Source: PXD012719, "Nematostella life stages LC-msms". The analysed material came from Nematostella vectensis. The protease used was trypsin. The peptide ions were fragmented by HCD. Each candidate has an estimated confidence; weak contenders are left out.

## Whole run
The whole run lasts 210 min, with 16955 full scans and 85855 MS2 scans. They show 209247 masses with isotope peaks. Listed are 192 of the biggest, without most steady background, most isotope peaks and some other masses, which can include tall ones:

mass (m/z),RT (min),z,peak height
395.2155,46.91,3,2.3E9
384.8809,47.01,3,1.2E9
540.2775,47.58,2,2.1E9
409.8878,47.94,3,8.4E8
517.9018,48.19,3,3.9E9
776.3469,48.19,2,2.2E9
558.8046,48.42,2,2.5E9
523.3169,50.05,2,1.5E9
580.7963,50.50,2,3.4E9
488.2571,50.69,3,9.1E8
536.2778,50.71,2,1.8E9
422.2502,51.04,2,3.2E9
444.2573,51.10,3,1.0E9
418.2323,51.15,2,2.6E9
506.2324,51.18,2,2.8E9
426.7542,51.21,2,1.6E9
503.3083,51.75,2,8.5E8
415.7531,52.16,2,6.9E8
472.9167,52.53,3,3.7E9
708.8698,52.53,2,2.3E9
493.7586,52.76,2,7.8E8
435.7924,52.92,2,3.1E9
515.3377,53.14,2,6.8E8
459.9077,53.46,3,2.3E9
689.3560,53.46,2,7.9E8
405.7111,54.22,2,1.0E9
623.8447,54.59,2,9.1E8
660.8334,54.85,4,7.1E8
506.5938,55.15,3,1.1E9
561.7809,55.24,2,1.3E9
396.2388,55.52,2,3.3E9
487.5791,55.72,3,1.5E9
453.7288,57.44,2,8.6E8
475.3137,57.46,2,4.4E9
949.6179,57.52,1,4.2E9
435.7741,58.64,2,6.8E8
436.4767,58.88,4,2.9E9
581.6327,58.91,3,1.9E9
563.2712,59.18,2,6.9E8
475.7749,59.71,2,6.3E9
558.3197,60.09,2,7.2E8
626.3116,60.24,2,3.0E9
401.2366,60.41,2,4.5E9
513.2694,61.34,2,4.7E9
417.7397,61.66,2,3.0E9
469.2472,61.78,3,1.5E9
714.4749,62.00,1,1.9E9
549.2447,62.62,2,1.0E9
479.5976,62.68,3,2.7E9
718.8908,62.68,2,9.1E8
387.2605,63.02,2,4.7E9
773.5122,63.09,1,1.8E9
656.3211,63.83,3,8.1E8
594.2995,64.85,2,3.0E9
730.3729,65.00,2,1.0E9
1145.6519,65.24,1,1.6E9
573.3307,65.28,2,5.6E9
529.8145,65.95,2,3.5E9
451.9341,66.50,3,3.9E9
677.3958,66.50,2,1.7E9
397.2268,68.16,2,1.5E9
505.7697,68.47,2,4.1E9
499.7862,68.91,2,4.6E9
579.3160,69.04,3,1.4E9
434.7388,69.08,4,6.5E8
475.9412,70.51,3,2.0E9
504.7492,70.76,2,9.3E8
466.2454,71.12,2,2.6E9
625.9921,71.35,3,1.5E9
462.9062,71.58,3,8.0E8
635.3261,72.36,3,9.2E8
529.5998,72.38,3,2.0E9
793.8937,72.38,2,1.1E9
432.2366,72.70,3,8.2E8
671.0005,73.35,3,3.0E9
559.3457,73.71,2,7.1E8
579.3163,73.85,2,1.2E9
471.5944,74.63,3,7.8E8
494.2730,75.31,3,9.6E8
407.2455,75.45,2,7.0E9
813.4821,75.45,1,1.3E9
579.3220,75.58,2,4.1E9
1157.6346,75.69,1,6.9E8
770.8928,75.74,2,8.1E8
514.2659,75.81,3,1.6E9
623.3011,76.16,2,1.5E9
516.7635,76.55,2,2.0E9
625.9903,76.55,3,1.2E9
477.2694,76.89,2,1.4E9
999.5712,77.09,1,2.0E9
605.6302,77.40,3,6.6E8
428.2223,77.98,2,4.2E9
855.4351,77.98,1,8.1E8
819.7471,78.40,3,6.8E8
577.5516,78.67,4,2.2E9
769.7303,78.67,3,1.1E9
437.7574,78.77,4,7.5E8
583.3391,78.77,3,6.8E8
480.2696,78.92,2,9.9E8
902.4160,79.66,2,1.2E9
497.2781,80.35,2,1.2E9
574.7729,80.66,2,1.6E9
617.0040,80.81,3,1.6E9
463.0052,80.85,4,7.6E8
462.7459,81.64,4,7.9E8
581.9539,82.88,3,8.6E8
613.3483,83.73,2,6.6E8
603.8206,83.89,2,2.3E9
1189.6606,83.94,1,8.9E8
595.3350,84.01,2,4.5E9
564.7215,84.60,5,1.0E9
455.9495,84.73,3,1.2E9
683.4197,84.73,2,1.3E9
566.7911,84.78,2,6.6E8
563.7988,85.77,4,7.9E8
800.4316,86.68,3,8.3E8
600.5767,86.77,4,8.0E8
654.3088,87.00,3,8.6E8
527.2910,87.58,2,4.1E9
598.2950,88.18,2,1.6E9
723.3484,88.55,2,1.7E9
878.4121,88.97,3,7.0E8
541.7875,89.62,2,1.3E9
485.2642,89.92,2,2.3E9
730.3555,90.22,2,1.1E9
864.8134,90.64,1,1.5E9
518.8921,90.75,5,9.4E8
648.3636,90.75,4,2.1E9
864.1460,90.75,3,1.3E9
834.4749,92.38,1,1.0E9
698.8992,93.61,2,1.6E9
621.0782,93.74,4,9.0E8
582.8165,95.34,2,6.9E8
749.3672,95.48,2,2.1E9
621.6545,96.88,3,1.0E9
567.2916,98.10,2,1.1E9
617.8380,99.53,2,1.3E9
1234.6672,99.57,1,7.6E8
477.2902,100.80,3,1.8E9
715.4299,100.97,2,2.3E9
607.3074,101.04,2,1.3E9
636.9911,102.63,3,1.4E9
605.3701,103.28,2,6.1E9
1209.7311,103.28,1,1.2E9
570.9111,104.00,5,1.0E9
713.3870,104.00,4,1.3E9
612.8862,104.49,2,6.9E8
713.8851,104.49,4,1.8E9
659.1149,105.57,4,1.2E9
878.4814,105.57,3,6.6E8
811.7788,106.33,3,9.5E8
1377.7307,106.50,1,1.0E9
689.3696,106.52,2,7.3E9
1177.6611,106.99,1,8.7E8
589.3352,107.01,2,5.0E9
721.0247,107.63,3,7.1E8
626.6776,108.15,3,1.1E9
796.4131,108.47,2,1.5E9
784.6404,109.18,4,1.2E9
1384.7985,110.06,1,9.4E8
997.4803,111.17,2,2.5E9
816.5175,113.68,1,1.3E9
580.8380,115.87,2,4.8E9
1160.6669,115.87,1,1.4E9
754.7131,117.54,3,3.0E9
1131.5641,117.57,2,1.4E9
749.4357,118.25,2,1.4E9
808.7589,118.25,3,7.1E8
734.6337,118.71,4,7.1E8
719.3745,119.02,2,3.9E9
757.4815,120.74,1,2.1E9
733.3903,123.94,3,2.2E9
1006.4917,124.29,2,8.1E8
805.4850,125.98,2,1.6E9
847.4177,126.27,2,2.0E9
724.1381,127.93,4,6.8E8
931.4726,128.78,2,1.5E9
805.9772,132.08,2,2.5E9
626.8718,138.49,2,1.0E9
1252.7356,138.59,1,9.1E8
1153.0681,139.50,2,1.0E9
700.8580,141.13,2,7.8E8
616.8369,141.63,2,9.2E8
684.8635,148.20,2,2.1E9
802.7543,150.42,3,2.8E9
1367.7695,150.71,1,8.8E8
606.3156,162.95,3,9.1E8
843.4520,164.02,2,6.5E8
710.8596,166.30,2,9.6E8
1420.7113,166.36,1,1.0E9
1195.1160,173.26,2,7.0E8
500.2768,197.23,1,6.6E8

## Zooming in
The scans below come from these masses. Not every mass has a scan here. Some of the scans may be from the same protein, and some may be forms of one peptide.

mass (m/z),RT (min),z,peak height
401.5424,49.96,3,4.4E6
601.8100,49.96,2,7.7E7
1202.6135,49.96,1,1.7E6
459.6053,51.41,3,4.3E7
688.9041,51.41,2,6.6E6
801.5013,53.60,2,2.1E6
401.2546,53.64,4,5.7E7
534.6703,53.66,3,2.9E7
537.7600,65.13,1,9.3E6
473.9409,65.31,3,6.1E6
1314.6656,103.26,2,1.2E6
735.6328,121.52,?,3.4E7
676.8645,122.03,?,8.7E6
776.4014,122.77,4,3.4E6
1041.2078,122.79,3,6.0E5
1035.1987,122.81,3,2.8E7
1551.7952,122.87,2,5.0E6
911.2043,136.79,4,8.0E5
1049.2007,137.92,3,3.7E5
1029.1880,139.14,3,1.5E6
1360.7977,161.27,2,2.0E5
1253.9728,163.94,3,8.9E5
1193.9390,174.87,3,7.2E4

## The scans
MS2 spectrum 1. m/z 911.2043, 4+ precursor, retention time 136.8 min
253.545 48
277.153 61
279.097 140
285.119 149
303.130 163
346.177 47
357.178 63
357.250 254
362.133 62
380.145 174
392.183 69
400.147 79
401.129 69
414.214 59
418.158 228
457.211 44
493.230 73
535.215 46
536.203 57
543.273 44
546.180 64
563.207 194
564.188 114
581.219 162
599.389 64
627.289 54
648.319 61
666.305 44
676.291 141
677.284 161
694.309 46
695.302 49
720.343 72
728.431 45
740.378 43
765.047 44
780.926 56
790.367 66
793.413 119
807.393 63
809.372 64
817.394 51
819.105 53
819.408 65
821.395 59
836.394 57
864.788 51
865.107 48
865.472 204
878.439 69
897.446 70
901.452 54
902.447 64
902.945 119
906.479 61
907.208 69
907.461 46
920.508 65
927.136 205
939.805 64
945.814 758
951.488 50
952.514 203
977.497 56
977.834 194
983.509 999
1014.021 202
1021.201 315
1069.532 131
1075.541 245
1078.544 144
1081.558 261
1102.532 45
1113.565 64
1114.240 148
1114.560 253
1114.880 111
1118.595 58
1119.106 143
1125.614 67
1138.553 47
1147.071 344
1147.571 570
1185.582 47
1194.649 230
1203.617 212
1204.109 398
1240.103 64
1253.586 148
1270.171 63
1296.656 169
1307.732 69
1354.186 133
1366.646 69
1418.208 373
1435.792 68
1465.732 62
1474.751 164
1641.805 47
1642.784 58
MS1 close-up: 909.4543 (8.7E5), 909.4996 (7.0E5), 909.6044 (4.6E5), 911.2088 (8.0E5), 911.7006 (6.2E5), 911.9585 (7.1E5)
Assignments: 277.15 int. YI | 279.10 int. DY | 285.12 b3-H2O | 303.13 b3 | 357.18 int. IGAD | 357.25 y3 | 362.13 int. TDY-H2O | 380.15 int. TDY | 392.18 int. DYI | 400.15 b4-H2O | 401.13 b4-NH3 | 418.16 b4 | 493.23 int. TDYI | 563.21 b5-H2O | 564.19 b5-NH3 | 581.22 b5 | 599.39 y5 | 666.31 a6 | 676.29 b6-H2O | 677.28 b6-NH3 | 694.31 b6 | 728.43 y6 | 765.05 y19+++ | 790.37 b7-NH3 | 807.39 b7 | 864.79 y22+++ | 945.81 y25+++ | 952.51 y8 | 983.51 y26+++ | 1014.02 y17++ | 1021.20 y27+++ | 1069.53 y18-H2O++ | 1075.54 y28+++ | 1078.54 y18++ | 1081.56 y9 | 1138.55 y19-NH3++ | 1147.07 y19++ | 1147.57 y30+++ | 1185.58 y31+++ | 1194.65 y10 | 1203.62 y20++ | 1204.11 y20++ isotope | 1296.66 y22++ | 1307.73 y11 | 1354.19 y23++ | 1418.21 y25++ | 1435.79 y12 | 1465.73 y26-H2O++ | 1474.75 y26++
Peptide matches: {"SNTDYIIGADSVLHESEDLFQLIESHENKPLK": 0.99}
Source protein: PDZ GRASP-type domain-containing protein (NEMVEDRAFT_v1g80798, A7RGG6)

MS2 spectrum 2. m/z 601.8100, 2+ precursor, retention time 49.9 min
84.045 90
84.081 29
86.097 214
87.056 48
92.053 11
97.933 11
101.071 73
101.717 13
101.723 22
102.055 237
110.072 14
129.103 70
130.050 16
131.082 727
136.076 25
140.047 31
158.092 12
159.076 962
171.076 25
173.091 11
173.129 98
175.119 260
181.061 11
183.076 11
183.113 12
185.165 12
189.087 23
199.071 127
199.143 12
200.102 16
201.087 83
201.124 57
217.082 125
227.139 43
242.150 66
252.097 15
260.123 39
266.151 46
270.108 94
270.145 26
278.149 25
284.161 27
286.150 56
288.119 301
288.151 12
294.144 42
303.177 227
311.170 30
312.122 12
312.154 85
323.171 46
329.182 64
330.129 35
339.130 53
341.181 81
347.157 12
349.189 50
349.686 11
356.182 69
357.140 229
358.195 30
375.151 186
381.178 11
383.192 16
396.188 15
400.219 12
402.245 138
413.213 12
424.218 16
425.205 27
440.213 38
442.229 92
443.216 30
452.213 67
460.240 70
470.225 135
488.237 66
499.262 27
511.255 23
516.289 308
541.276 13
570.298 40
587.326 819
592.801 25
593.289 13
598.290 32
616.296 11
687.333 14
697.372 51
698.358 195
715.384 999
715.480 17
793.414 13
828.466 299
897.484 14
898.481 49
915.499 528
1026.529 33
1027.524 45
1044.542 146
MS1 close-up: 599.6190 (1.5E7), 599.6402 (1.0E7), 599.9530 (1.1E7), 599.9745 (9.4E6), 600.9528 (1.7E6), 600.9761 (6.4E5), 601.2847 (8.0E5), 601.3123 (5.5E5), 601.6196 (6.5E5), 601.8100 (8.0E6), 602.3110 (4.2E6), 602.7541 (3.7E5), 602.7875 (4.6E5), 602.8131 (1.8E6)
Assignments: 84.05 E-H2O immonium | 86.10 L/I immonium | 87.06 N immonium | 101.07 Q immonium | 102.06 E immonium | 131.08 a2 | 158.09 y1-NH3 | 159.08 b2 | 173.09 int. AE-CO | 173.13 int. SL-CO | 175.12 y1 | 183.08 int. AE-H2O | 183.11 int. SL-H2O | 189.09 int. ES-CO | 199.07 int. ES-H2O | 200.10 int. QA | 201.09 int. AE | 201.12 int. SL | 217.08 int. ES | 242.15 int. LQ | 260.12 a3 | 270.11 b3-H2O | 286.15 y2-NH3 | 288.12 b3 | 303.18 y2 | 311.17 int. SLQ-H2O | 329.18 int. SLQ | 347.16 a4 | 349.69 y6-NH3++ | 357.14 b4-H2O | 358.20 y6++ | 375.15 b4 | 400.22 int. SLQA | 402.25 y3 | 413.21 int. QANV | 460.24 a5 | 470.23 b5-H2O | 488.24 b5 | 499.26 y4-NH3 | 516.29 y4 | 570.30 y5-NH3 | 587.33 y5 | 592.80 parent-H2O++ | 616.30 b6 | 687.33 b7 | 698.36 y6-NH3 | 715.38 y6 | 828.47 y7 | 897.48 y8-H2O | 898.48 y8-NH3 | 915.50 y8 | 1026.53 y9-H2O | 1027.52 y9-NH3 | 1044.54 y9
Peptide matches: {"SAESLQANVQR": 0.99}
Source protein: 60S ribosomal protein L13 (NEMVEDRAFT_v1g242697, A7S405)

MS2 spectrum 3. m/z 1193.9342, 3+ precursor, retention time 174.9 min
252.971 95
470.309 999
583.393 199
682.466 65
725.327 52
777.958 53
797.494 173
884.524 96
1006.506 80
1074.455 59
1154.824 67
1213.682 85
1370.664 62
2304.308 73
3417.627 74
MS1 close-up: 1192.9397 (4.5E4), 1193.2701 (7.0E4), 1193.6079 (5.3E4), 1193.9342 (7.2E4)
Assignments: 470.31 y4 | 583.39 y5 | 682.47 y6 | 797.49 y7 | 884.52 y8 | 1006.51 b9 | 1213.68 y11
Peptide matches: {"LTNAYC[+57.0215]LVAIGATEN[+0.9840]FYSVFESELSDVIPVVR as its M+2 isotope": 0.30, "LTNAYC[+57.0215]LVAIGATENFYSVFESELSDVIPVVR as its M+3 isotope": 0.25}
Deamidation and a 13C precursor both add about 1 Da.
Source protein: Eukaryotic translation initiation factor 6 (EIF6, A7RHF7), if the peptide is right

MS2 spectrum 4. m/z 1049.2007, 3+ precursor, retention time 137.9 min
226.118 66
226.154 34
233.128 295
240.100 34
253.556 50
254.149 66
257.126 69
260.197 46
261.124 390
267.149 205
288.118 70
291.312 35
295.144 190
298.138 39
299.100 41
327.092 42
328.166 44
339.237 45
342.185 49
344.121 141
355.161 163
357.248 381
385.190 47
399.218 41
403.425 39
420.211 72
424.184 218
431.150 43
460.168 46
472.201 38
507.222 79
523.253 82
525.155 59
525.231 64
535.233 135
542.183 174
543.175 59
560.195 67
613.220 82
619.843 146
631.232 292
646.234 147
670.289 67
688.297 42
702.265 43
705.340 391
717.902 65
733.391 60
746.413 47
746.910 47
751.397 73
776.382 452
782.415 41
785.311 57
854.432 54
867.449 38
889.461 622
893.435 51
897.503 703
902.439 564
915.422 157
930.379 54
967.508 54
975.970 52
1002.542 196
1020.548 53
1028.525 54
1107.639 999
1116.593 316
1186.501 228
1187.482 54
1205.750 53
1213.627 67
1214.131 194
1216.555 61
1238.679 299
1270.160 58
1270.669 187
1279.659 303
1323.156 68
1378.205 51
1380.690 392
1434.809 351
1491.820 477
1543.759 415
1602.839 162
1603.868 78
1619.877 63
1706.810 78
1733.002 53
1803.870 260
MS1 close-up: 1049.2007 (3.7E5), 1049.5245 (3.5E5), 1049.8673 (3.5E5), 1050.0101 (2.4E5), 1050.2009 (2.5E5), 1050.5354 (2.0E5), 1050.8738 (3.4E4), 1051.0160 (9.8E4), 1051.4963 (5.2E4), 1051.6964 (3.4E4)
Assignments: 254.15 int. GPV | 257.13 int. ANA | 260.20 y2 | 288.12 int. SEA | 327.09 b3-NH3 | 328.17 int. PVM | 339.24 y3-H2O | 342.19 int. MPI | 344.12 b3 | 355.16 int. PQE | 357.25 y3 | 385.19 int. GPVM | 431.15 b4 | 542.18 b5-H2O | 560.20 b5 | 613.22 b6-H2O | 619.84 y11++ | 631.23 b6 | 702.27 b7 | 717.90 y13++ | 746.41 y14++ | 746.91 y14++ isotope | 897.50 y8 | 930.38 b9 | 1107.64 y10 | 1186.50 b12 | 1238.68 y11 | 1434.81 y13 | 1491.82 y14 | 1602.84 y15-NH3 | 1619.88 y15
Peptide matches: {"[+43.0058]-QGDSEAADLANAVQLQGPVMPIPQESVPIK": 0.90}
Source protein: 60S ribosomal protein L13 (NEMVEDRAFT_v1g242697, A7S405)

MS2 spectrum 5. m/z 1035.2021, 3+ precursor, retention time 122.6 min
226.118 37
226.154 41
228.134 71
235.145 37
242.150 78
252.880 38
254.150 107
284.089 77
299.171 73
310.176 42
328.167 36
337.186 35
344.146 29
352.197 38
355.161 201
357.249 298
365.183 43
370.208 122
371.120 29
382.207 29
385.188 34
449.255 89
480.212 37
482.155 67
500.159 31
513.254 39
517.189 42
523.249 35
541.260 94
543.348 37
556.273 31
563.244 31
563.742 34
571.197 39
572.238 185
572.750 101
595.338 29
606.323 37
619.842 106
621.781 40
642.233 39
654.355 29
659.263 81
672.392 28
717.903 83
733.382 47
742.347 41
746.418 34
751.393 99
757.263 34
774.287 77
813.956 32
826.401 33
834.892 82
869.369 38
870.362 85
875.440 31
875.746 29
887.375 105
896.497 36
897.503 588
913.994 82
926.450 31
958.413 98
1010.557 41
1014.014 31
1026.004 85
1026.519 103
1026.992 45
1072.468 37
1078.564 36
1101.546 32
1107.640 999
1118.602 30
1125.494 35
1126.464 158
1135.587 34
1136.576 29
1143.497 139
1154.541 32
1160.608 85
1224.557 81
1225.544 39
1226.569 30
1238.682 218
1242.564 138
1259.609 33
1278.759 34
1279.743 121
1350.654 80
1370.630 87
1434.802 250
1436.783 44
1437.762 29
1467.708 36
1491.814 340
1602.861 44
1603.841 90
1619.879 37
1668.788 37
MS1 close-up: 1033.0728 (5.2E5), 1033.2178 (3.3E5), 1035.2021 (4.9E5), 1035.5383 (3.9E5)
Assignments: 226.12 int. PQ | 228.13 int. VQ | 242.15 int. QL | 254.15 int. GPV | 284.09 b3-NH3 | 299.17 int. LAN | 328.17 int. PVM | 355.16 int. PQE | 357.25 y3 | 370.21 int. QLQ | 371.12 b4-NH3 | 382.21 int. QGPV | 385.19 int. GPVM | 449.26 y8++ | 500.16 b5-NH3 | 517.19 b5 | 541.26 int. PQESV | 543.35 y5 | 571.20 b6-NH3 | 619.84 y11++ | 642.23 b7-NH3 | 659.26 b7 | 672.39 y6 | 717.90 y13++ | 746.42 y14++ | 757.26 b8-NH3 | 774.29 b8 | 869.37 b9-H2O | 887.38 b9 | 897.50 y8 | 958.41 b10 | 1107.64 y10 | 1125.49 b12-H2O | 1126.46 b12-NH3 | 1143.50 b12 | 1224.56 b13-H2O | 1225.54 b13-NH3 | 1238.68 y11 | 1242.56 b13 | 1370.63 b14 | 1434.80 y13 | 1491.81 y14 | 1602.86 y15-NH3 | 1619.88 y15 | 1668.79 b17
Peptide matches: {"QGDSEAADLANAVQLQGPVMPIPQESVPIK as its M+1 isotope": 0.99}
Source protein: 60S ribosomal protein L13 (NEMVEDRAFT_v1g242697, A7S405)

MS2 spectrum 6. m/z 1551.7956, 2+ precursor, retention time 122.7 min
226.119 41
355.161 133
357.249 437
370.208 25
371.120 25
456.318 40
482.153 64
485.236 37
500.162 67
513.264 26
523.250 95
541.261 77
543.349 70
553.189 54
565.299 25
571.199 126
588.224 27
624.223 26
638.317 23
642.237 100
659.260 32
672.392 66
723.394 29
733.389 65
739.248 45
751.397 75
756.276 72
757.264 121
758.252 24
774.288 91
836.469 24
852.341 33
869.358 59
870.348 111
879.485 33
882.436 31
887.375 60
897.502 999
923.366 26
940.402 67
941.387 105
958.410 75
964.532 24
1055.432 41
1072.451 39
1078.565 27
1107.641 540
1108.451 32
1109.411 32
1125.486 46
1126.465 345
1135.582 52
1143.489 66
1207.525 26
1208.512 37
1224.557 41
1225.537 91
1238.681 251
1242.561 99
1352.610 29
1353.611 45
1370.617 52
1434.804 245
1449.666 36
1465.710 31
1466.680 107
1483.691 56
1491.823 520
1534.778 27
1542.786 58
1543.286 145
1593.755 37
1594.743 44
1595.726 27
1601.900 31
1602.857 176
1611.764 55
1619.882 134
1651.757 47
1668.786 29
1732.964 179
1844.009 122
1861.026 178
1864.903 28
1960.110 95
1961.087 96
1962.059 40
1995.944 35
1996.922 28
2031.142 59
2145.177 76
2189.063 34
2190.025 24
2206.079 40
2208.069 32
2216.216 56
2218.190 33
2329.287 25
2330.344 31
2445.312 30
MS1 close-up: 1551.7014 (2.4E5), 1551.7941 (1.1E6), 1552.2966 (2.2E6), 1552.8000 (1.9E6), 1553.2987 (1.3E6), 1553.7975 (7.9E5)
Relative to scan 4, this peptide measures about 43.00 Da lighter. Shared peaks include that scan's y3, y8, y10, y11, y13, y14 and y15. Shifted by that mass: scan 4's b6 to 588.22, b7 to 659.26, b9 to 887.38, b12 to 1143.49.
Assignments: 226.12 int. PQ | 355.16 int. PQE | 357.25 y3 | 370.21 int. QLQ | 371.12 b4-NH3 | 456.32 y4 | 500.16 b5-NH3 | 541.26 int. PQESV | 543.35 y5 | 565.30 int. PIPQE | 571.20 b6-NH3 | 588.22 b6 | 638.32 int. PQESVP | 642.24 b7-NH3 | 659.26 b7 | 672.39 y6 | 756.28 b8-H2O | 757.26 b8-NH3 | 774.29 b8 | 869.36 b9-H2O | 870.35 b9-NH3 | 879.49 y8-H2O | 887.38 b9 | 897.50 y8 | 940.40 b10-H2O | 941.39 b10-NH3 | 958.41 b10 | 1055.43 b11-NH3 | 1072.45 b11 | 1107.64 y10 | 1125.49 b12-H2O | 1126.47 b12-NH3 | 1143.49 b12 | 1224.56 b13-H2O | 1225.54 b13-NH3 | 1238.68 y11 | 1242.56 b13 | 1352.61 b14-H2O | 1353.61 b14-H2O isotope | 1370.62 b14 | 1434.80 y13 | 1466.68 b15-NH3 | 1483.69 b15 | 1491.82 y14 | 1542.79 parent-H2O++ | 1543.29 parent-NH3++ | 1593.76 b16-H2O | 1594.74 b16-NH3 | 1602.86 y15-NH3 | 1611.76 b16 | 1619.88 y15 | 1651.76 b17-NH3 | 1668.79 b17 | 1732.96 y16 | 1844.01 y17-NH3 | 1861.03 y17 | 1864.90 b19 | 1995.94 b20 | 2031.14 y19 | 2145.18 y20 | 2189.06 b22-NH3 | 2206.08 b22 | 2216.22 y21 | 2329.29 y22
Peptide matches: {"QGDSEAADLANAVQLQGPVMPIPQESVPIK": 0.99}
Source protein: 60S ribosomal protein L13 (NEMVEDRAFT_v1g242697, A7S405)

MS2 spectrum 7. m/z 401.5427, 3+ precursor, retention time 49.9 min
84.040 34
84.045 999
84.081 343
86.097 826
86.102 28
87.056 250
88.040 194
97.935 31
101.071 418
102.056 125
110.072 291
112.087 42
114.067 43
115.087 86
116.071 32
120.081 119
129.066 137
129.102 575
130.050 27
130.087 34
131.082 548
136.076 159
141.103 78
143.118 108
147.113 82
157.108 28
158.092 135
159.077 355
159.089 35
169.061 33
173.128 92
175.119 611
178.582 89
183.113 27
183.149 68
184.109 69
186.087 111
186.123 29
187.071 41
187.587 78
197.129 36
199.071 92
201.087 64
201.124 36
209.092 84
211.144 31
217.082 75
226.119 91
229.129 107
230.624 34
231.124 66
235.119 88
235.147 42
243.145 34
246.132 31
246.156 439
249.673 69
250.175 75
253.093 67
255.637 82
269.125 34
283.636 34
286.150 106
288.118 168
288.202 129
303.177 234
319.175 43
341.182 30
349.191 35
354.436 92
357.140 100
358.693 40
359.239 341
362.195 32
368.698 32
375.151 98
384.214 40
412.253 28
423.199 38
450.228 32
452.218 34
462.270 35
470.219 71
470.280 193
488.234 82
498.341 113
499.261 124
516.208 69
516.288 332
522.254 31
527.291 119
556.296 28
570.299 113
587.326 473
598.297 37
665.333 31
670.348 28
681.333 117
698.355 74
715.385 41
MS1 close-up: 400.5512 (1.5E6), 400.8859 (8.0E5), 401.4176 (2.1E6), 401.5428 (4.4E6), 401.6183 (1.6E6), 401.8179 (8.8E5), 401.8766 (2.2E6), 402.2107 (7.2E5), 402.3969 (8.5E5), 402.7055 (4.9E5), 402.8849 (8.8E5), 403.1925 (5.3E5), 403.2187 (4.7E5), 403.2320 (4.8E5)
The same neutral mass as scan 2, in a different charge state and at about the same time. The peaks in common include that scan's b3, b4, b5, y1, y2, y4, y5 and y6.
Assignments: 84.05 E-H2O immonium | 86.10 L/I immonium | 87.06 N immonium | 101.07 Q immonium | 102.06 E immonium | 112.09 R-NH3 immonium | 131.08 a2 | 157.11 y1-H2O | 158.09 y1-NH3 | 159.08 b2 | 175.12 y1 | 286.15 y2-NH3 | 288.12 b3 | 303.18 y2 | 357.14 b4-H2O | 375.15 b4 | 470.22 b5-H2O | 488.23 b5 | 499.26 y4-NH3 | 516.29 y4 | 570.30 y5-NH3 | 587.33 y5 | 698.36 y6-NH3 | 715.39 y6
Peptide matches: {"SAESLQANVQR": 0.99}
Source protein: 60S ribosomal protein L13 (NEMVEDRAFT_v1g242697, A7S405)

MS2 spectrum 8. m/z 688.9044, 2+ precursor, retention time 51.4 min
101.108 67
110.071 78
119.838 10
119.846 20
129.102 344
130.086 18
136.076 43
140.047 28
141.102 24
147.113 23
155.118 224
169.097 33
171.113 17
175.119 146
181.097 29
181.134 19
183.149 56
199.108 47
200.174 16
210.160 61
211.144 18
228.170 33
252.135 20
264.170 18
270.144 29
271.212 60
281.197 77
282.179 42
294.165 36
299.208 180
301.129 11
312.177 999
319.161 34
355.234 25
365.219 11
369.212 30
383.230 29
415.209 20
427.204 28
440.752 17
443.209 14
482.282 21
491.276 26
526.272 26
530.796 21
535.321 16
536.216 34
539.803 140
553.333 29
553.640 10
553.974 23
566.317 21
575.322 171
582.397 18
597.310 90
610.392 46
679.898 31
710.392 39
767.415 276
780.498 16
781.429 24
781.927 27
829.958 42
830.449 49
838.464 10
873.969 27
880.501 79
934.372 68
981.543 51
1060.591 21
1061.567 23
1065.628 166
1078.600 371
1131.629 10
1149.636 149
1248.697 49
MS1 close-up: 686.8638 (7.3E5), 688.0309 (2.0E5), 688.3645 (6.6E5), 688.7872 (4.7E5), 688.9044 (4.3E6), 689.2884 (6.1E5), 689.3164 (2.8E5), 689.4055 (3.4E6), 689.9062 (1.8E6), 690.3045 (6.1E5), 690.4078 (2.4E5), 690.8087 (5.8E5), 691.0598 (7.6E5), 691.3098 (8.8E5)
Assignments: 101.11 a1 | 110.07 H immonium | 141.10 int. AP-CO | 169.10 int. AP | 171.11 int. VA | 175.12 y1 | 181.10 int. PT-H2O | 199.11 int. PT | 200.17 a2 | 210.16 b2-H2O | 211.14 b2-NH3 | 228.17 b2 | 252.14 int. APT-H2O | 270.14 int. APT | 271.21 a3 | 281.20 b3-H2O | 282.18 b3-NH3 | 294.17 y2-H2O | 299.21 b3 | 312.18 y2 | 355.23 int. IGIA | 369.21 int. VAPT | 383.23 int. APTI | 427.20 y3 | 440.75 y8++ | 491.28 y9++ | 526.27 y4 | 530.80 y10-H2O++ | 539.80 y10++ | 553.33 int. PTIGIA | 566.32 y11-H2O++ | 575.32 y11++ | 582.40 a6 | 597.31 y5 | 610.39 b6 | 679.90 parent-H2O++ | 710.39 y6 | 767.42 y7 | 780.50 b8 | 880.50 y8 | 981.54 y9 | 1060.59 y10-H2O | 1061.57 y10-NH3 | 1065.63 b11 | 1078.60 y10 | 1131.63 y11-H2O | 1149.64 y11 | 1248.70 y12
Peptide matches: {"KVAPTIGIAVDHR": 0.99}
Source protein: 60S ribosomal protein L13 (NEMVEDRAFT_v1g242697, A7S405)

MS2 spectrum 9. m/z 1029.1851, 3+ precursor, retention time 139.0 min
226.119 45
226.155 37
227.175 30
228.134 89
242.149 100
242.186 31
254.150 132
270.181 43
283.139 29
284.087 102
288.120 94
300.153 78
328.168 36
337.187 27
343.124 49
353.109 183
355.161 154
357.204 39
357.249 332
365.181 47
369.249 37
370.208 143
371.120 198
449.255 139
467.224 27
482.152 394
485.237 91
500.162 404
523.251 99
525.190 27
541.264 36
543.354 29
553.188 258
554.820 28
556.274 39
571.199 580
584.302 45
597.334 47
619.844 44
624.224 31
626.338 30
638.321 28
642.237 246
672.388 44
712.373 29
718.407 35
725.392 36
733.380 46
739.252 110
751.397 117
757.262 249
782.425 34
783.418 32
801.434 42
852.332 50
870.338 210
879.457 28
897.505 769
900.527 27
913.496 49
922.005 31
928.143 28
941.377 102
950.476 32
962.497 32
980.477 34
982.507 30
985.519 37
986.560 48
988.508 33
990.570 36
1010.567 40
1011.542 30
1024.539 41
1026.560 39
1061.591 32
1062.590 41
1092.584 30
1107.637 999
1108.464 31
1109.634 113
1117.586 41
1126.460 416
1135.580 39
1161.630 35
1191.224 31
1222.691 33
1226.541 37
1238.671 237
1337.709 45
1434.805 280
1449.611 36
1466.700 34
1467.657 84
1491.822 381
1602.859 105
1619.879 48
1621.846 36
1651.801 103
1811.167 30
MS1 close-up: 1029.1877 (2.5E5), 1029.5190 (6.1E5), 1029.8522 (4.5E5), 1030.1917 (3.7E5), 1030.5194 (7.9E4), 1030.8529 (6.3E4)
Relative to scan 6, this peptide measures about 17.04 Da lighter. The peaks in common include scan 6's y5, y6, y8, y10, y11, y13, y14 and y15. Moved by the same mass: that scan's b8 to 757.26, b9 to 870.34, b10 to 941.38, b12 to 1126.46.
Assignments: 226.12 int. PQ | 228.13 int. VQ | 242.15 int. QL | 242.19 y2-H2O | 254.15 int. GPV | 283.14 int. QGP | 284.09 b3 | 288.12 int. SEA | 300.15 int. ADL | 328.17 int. PVM | 343.12 a4 | 353.11 b4-H2O | 355.16 int. PQE | 357.25 y3 | 370.21 int. QLQ | 371.12 b4 | 449.26 y8++ | 482.15 b5-H2O | 500.16 b5 | 541.26 int. PQESV | 543.35 y5 | 553.19 b6-H2O | 571.20 b6 | 619.84 y11++ | 624.22 b7-H2O | 642.24 b7 | 672.39 y6 | 739.25 b8-H2O | 757.26 b8 | 783.42 y7-NH3 | 801.43 y15-H2O++ | 852.33 b9-H2O | 870.34 b9 | 897.51 y8 | 922.01 y17-H2O++ | 941.38 b10 | 1107.64 y10 | 1108.46 b12-H2O | 1126.46 b12 | 1238.67 y11 | 1434.81 y13 | 1491.82 y14 | 1602.86 y15-NH3 | 1619.88 y15
Peptide matches: {"[-17.0265]-QGDSEAADLANAVQLQGPVMPIPQESVPIK": 0.99}
Source protein: 60S ribosomal protein L13 (NEMVEDRAFT_v1g242697, A7S405)

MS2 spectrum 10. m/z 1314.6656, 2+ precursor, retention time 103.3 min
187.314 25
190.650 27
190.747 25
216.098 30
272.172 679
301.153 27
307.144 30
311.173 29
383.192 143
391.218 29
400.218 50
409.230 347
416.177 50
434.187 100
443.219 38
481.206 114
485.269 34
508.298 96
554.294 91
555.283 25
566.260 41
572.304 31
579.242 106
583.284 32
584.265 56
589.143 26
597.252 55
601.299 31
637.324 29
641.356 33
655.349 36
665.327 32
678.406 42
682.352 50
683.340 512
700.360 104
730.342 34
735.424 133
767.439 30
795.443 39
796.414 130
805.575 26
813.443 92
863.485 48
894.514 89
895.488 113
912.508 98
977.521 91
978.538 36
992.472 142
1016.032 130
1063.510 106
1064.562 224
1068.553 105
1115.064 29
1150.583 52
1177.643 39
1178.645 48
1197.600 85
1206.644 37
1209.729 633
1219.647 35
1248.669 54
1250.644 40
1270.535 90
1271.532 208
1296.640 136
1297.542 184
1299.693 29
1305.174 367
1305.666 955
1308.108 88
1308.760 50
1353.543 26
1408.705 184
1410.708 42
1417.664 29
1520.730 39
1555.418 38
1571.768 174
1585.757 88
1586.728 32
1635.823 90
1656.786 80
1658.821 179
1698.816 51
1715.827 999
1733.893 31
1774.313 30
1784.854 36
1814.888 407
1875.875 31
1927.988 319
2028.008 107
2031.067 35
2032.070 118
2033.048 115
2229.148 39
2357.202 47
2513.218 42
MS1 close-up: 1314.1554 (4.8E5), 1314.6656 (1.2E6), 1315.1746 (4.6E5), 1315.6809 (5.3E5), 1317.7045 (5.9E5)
Assignments: 216.10 b2 | 272.17 y2 | 301.15 int. SNV | 311.17 b3-H2O | 383.19 b4-NH3 | 391.22 y3-H2O | 400.22 b4 | 409.23 y3 | 508.30 y4 | 583.28 b6-H2O | 584.27 b6-NH3 | 601.30 b6 | 678.41 y6 | 682.35 b7-H2O | 683.34 b7-NH3 | 700.36 b7 | 735.42 y7 | 795.44 b8-H2O | 796.41 b8-NH3 | 813.44 b8 | 863.49 y8 | 894.51 b9-H2O | 895.49 b9-NH3 | 912.51 b9 | 977.52 y9 | 1064.56 y10 | 1177.64 y11 | 1178.65 y11 isotope | 1197.60 y23-H2O++ | 1206.64 y23++ | 1219.65 b12 | 1248.67 y12 | 1305.17 parent-H2O++ | 1305.67 parent-NH3++ | 1408.71 y13 | 1571.77 y14 | 1658.82 y15 | 1698.82 y16-NH3 | 1715.83 y16 | 1814.89 y17 | 1875.88 b18-NH3 | 1927.99 y18
Peptide matches: {"QSLASNVLVGSYC[+57.0215]ALSNQGGLVHPR as its M+1 isotope": 0.90}
Source protein: Eukaryotic translation initiation factor 6 (EIF6, A7RHF7)

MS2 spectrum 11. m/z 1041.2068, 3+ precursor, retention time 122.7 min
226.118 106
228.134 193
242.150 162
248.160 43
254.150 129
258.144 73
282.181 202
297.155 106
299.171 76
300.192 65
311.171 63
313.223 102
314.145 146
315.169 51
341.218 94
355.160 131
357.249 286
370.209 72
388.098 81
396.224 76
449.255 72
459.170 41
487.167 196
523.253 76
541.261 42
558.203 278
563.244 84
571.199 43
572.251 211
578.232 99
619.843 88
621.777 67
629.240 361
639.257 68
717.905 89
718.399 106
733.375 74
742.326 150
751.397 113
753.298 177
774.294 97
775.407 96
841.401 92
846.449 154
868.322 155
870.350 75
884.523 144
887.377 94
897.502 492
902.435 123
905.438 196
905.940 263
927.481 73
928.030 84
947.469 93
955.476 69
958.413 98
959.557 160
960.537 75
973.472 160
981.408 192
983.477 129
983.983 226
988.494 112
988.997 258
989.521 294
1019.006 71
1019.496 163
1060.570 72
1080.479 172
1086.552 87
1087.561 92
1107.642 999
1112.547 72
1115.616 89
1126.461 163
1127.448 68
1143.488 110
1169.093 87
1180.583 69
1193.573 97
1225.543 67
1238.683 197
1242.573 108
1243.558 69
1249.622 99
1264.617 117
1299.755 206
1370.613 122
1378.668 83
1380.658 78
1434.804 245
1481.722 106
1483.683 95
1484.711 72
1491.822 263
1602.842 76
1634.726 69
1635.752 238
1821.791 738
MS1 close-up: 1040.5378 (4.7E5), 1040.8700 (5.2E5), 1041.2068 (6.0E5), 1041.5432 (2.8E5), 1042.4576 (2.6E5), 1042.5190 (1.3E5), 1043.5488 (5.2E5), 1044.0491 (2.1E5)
Assignments: 299.17 int. LAN | 341.22 int. VQL | 355.16 int. PQE | 357.25 y3 | 370.21 int. QLQ | 449.26 y8++ | 541.26 int. PQESV | 571.20 b6-NH3 | 619.84 y11++ | 774.29 b8 | 870.35 b9-NH3 | 887.38 b9 | 897.50 y8 | 958.41 b10 | 1107.64 y10 | 1126.46 b12-NH3 | 1143.49 b12 | 1225.54 b13-NH3 | 1238.68 y11 | 1242.57 b13 | 1370.61 b14 | 1483.68 b15
Peptide matches: {"QGDSEAADLANAVQLQGP[+15.9949]VMPIPQESVPIK as its M+3 isotope": 0.55, "QGDSEAADLANAVQLQGPVM[+15.9949]PIPQESVPIK as its M+3 isotope": 0.35}
Same sequence; the site is what is uncertain.
Source protein: 60S ribosomal protein L13 (NEMVEDRAFT_v1g242697, A7S405)

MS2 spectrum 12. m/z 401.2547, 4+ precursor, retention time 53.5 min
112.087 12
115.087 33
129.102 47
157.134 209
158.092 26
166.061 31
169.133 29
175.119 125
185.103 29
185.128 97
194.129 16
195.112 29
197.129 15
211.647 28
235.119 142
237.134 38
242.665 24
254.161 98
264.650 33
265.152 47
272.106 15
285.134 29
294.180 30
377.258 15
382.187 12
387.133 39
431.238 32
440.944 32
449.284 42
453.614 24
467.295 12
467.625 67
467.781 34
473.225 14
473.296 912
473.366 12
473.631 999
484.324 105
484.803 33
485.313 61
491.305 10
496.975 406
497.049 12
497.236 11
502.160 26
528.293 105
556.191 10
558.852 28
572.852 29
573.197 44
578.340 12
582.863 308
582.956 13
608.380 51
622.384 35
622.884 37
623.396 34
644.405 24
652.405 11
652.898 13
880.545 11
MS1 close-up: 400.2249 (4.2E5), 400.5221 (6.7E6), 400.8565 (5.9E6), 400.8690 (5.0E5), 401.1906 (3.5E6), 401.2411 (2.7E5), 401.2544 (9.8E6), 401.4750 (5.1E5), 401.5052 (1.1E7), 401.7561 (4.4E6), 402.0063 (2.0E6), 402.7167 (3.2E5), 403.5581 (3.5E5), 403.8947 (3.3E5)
Assignments: 112.09 R-NH3 immonium | 157.13 a2 | 158.09 y1-NH3 | 169.13 int. PV-CO | 175.12 y1 | 185.13 b2 | 197.13 int. PV | 242.67 y4++ | 254.16 int. PR | 377.26 y6++ | 440.94 y12+++ | 449.28 y8++ | 467.30 y4-NH3 | 473.30 y13+++ | 473.63 y13+++ isotope | 484.32 y4 | 484.80 y9++ | 496.98 y14+++ | 578.34 int. PRPVAG | 582.86 y11++ | 623.40 y5-NH3 | 652.41 y12-NH3++
Peptide matches: {"IAPRPVAGSLRPIVR": 0.99}
Source protein: 60S ribosomal protein L13 (NEMVEDRAFT_v1g242697, A7S405)

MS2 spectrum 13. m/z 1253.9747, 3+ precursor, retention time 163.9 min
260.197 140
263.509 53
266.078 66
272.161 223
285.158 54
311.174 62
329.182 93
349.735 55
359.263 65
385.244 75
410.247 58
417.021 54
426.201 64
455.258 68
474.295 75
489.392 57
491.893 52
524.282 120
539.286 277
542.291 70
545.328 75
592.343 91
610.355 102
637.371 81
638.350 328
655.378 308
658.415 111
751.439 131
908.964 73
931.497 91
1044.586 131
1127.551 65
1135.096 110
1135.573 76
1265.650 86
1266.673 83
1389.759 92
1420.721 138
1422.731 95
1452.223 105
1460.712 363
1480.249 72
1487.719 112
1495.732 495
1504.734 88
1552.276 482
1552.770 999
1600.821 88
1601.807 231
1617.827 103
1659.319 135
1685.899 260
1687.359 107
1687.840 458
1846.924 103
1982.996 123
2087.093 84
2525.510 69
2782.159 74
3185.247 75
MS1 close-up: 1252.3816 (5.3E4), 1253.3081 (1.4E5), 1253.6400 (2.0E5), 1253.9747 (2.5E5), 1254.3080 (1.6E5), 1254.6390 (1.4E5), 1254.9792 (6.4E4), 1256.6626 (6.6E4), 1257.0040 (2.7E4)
Assignments: 260.20 y2 | 272.16 b3 | 285.16 int. LGN | 329.18 int. SALG | 359.26 y3 | 385.24 b4 | 474.30 y4 | 539.29 b6-NH3 | 545.33 y5 | 637.37 b7-H2O | 638.35 b7-NH3 | 655.38 b7 | 658.42 y6 | 751.44 b8-NH3 | 1265.65 y22++ | 1487.72 y13-NH3 | 1495.73 y26++ | 1504.73 y13 | 1552.28 y27++ | 1552.77 y27++ isotope | 1600.82 y14-NH3 | 1601.81 y28++ | 1617.83 y14 | 1687.36 y30++ | 1983.00 y17
Peptide matches: {"LSALGNVIAC[+57.0215]NDYVALTHLDLDMETQEILADVLK as its M+2 isotope": 0.90}
Source protein: Eukaryotic translation initiation factor 6 (EIF6, A7RHF7)

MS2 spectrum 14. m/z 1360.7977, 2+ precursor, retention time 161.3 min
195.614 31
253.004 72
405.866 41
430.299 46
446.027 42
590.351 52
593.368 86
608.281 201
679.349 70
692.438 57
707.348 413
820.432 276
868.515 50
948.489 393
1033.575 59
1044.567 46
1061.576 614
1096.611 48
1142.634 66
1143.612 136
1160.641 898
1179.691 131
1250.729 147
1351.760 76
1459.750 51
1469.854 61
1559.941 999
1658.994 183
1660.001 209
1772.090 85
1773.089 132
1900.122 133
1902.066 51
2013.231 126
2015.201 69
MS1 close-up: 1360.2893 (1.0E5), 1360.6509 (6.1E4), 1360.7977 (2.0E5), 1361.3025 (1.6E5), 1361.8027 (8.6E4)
Assignments: 430.30 y4 | 593.37 y5 | 608.28 b5 | 679.35 a6 | 692.44 y6 | 707.35 b6 | 820.43 b7 | 948.49 b8 | 1033.58 a9 | 1044.57 b9-NH3 | 1061.58 b9 | 1142.63 b10-H2O | 1143.61 b10-NH3 | 1160.64 b10 | 1179.69 y11 | 1250.73 y12 | 1351.76 parent-NH3++ | 1469.85 b13 | 1559.94 y15 | 1658.99 y16 | 1660.00 y16 isotope | 1772.09 y17 | 1773.09 y17 isotope | 1900.12 y18 | 2013.23 y19
Peptide matches: {"LDHNQVLQLVPLVATTSVVVYALVK as its M+1 isotope": 0.90}
Source protein: Iron-binding zinc finger CDGSH type domain-containing protein (NEMVEDRAFT_v1g141604, A7T1B0)

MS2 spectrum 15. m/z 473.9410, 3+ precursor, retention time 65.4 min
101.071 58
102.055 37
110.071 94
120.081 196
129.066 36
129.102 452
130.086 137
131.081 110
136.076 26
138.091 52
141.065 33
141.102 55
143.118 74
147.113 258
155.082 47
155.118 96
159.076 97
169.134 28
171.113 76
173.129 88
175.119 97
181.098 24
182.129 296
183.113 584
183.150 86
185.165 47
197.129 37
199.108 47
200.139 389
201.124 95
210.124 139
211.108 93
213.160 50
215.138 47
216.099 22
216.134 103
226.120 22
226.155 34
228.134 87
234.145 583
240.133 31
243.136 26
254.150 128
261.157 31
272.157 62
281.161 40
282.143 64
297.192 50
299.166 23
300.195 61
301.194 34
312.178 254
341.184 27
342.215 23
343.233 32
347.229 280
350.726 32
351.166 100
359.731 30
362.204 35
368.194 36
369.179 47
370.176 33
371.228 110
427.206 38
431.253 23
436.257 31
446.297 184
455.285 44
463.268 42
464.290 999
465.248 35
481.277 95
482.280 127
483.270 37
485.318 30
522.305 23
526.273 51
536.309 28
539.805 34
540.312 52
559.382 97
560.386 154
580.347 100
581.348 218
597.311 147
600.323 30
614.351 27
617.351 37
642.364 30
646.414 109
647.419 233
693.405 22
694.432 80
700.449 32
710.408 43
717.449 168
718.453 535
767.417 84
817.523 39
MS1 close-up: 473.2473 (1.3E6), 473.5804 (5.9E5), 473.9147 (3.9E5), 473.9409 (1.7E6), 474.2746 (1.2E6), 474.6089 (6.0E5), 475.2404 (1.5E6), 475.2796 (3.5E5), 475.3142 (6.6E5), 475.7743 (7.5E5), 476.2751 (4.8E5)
Assignments: nothing assigned
Peptide matches: unidentified

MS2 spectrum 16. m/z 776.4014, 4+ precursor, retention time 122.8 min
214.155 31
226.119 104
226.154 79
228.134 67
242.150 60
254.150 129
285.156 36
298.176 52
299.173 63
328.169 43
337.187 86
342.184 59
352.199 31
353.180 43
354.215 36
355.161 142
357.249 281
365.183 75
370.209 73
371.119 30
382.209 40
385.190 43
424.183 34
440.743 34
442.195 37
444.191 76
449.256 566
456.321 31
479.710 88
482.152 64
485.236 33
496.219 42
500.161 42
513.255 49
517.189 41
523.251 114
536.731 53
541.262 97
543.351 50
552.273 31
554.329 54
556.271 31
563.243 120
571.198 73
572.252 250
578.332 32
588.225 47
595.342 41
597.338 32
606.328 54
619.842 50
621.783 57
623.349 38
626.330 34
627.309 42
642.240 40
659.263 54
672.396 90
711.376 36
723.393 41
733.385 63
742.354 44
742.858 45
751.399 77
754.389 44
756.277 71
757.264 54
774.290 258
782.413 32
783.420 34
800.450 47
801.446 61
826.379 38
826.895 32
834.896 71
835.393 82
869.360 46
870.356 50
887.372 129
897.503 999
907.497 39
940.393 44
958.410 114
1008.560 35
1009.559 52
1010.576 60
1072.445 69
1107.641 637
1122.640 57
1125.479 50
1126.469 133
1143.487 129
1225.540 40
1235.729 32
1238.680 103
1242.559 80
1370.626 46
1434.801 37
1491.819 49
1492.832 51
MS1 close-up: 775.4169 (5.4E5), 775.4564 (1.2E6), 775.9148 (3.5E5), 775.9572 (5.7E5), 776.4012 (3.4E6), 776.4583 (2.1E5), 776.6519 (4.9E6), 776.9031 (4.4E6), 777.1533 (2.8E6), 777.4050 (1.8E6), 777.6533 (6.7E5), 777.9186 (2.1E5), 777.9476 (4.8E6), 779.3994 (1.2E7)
The same neutral mass as scan 6, in a different charge state and at about the same time. The peaks in common include scan 6's y4, y5, y6, y8, y10, y11, y13 and y14.
Assignments: 214.16 int. QL-CO | 226.12 int. PQ | 228.13 int. VQ | 242.15 int. QL | 254.15 int. GPV | 285.16 int. NAV | 299.17 int. LAN | 328.17 int. PVM | 342.18 int. MPI | 355.16 int. PQE | 357.25 y3 | 370.21 int. QLQ | 371.12 b4-NH3 | 382.21 int. QGPV | 385.19 int. GPVM | 440.74 y8-NH3++ | 442.20 int. PQES | 449.26 y8++ | 456.32 y4 | 500.16 b5-NH3 | 517.19 b5 | 541.26 int. PQESV | 543.35 y5 | 554.33 y10++ | 571.20 b6-NH3 | 588.23 b6 | 619.84 y11++ | 642.24 b7-NH3 | 659.26 b7 | 672.40 y6 | 756.28 b8-H2O | 757.26 b8-NH3 | 774.29 b8 | 783.42 y7-NH3 | 800.45 y7 | 801.45 y15-H2O++ | 869.36 b9-H2O | 870.36 b9-H2O isotope | 887.37 b9 | 897.50 y8 | 940.39 b10-H2O | 958.41 b10 | 1072.45 b11 | 1107.64 y10 | 1125.48 b12-H2O | 1126.47 b12-NH3 | 1143.49 b12 | 1225.54 b13-NH3 | 1238.68 y11 | 1242.56 b13 | 1370.63 b14 | 1434.80 y13 | 1491.82 y14 | 1492.83 y14 isotope
Peptide matches: {"QGDSEAADLANAVQLQGPVMPIPQESVPIK": 0.99}
Source protein: 60S ribosomal protein L13 (NEMVEDRAFT_v1g242697, A7S405)

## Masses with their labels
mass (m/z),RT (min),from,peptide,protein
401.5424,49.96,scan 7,SAESLQANVQR,60S ribosomal protein L13 (A7S405)
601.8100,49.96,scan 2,SAESLQANVQR,60S ribosomal protein L13 (A7S405)
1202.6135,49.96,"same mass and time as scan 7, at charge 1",SAESLQANVQR,60S ribosomal protein L13 (A7S405)
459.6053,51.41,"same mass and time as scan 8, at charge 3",KVAPTIGIAVDHR,60S ribosomal protein L13 (A7S405)
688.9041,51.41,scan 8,KVAPTIGIAVDHR,60S ribosomal protein L13 (A7S405)
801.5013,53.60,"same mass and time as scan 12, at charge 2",IAPRPVAGSLRPIVR,60S ribosomal protein L13 (A7S405)
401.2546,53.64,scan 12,IAPRPVAGSLRPIVR,60S ribosomal protein L13 (A7S405)
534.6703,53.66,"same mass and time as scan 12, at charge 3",IAPRPVAGSLRPIVR,60S ribosomal protein L13 (A7S405)
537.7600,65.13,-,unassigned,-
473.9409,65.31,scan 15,unassigned,-
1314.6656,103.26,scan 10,QSLASNVLVGSYC[+57.0215]ALSNQGGLVHPR as its M+1 isotope,EIF6
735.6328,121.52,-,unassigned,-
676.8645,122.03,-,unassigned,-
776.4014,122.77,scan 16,QGDSEAADLANAVQLQGPVMPIPQESVPIK,60S ribosomal protein L13 (A7S405)
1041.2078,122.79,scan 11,QGDSEAADLANAVQLQGP[+15.9949]VMPIPQESVPIK as its M+3 isotope (site uncertain),60S ribosomal protein L13 (A7S405)
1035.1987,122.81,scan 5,QGDSEAADLANAVQLQGPVMPIPQESVPIK as its M+1 isotope,60S ribosomal protein L13 (A7S405)
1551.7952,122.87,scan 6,QGDSEAADLANAVQLQGPVMPIPQESVPIK,60S ribosomal protein L13 (A7S405)
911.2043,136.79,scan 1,SNTDYIIGADSVLHESEDLFQLIESHENKPLK,PDZ GRASP-type domain-containing protein (A7RGG6)
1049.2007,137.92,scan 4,[+43.0058]-QGDSEAADLANAVQLQGPVMPIPQESVPIK,60S ribosomal protein L13 (A7S405)
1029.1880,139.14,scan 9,[-17.0265]-QGDSEAADLANAVQLQGPVMPIPQESVPIK,60S ribosomal protein L13 (A7S405)
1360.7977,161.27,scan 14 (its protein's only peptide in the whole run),LDHNQVLQLVPLVATTSVVVYALVK as its M+1 isotope,Iron-binding zinc finger CDGSH type domain-containing protein (A7T1B0) (rests on one peptide)
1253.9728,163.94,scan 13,LSALGNVIAC[+57.0215]NDYVALTHLDLDMETQEILADVLK as its M+2 isotope,EIF6
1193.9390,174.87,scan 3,LTNAYC[+57.0215]LVAIGATEN[+0.9840]FYSVFESELSDVIPVVR as its M+2 isotope (only a guess),"EIF6, if the peptide is right"

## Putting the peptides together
- Scans 2, 4, 5, 6, 7, 8, 9, 11, 12 and 16: 4 peptides of 60S ribosomal protein L13 (NEMVEDRAFT_v1g242697, A7S405). These scans cover residues 46-60, 89-101, 106-116 and 136-165 of its 211 residues.
- Scans 10 and 13: 2 peptides of Eukaryotic translation initiation factor 6 (EIF6, A7RHF7). These scans cover residues 101-134 and 140-164 of its 236 residues. Scan 3 may belong here too.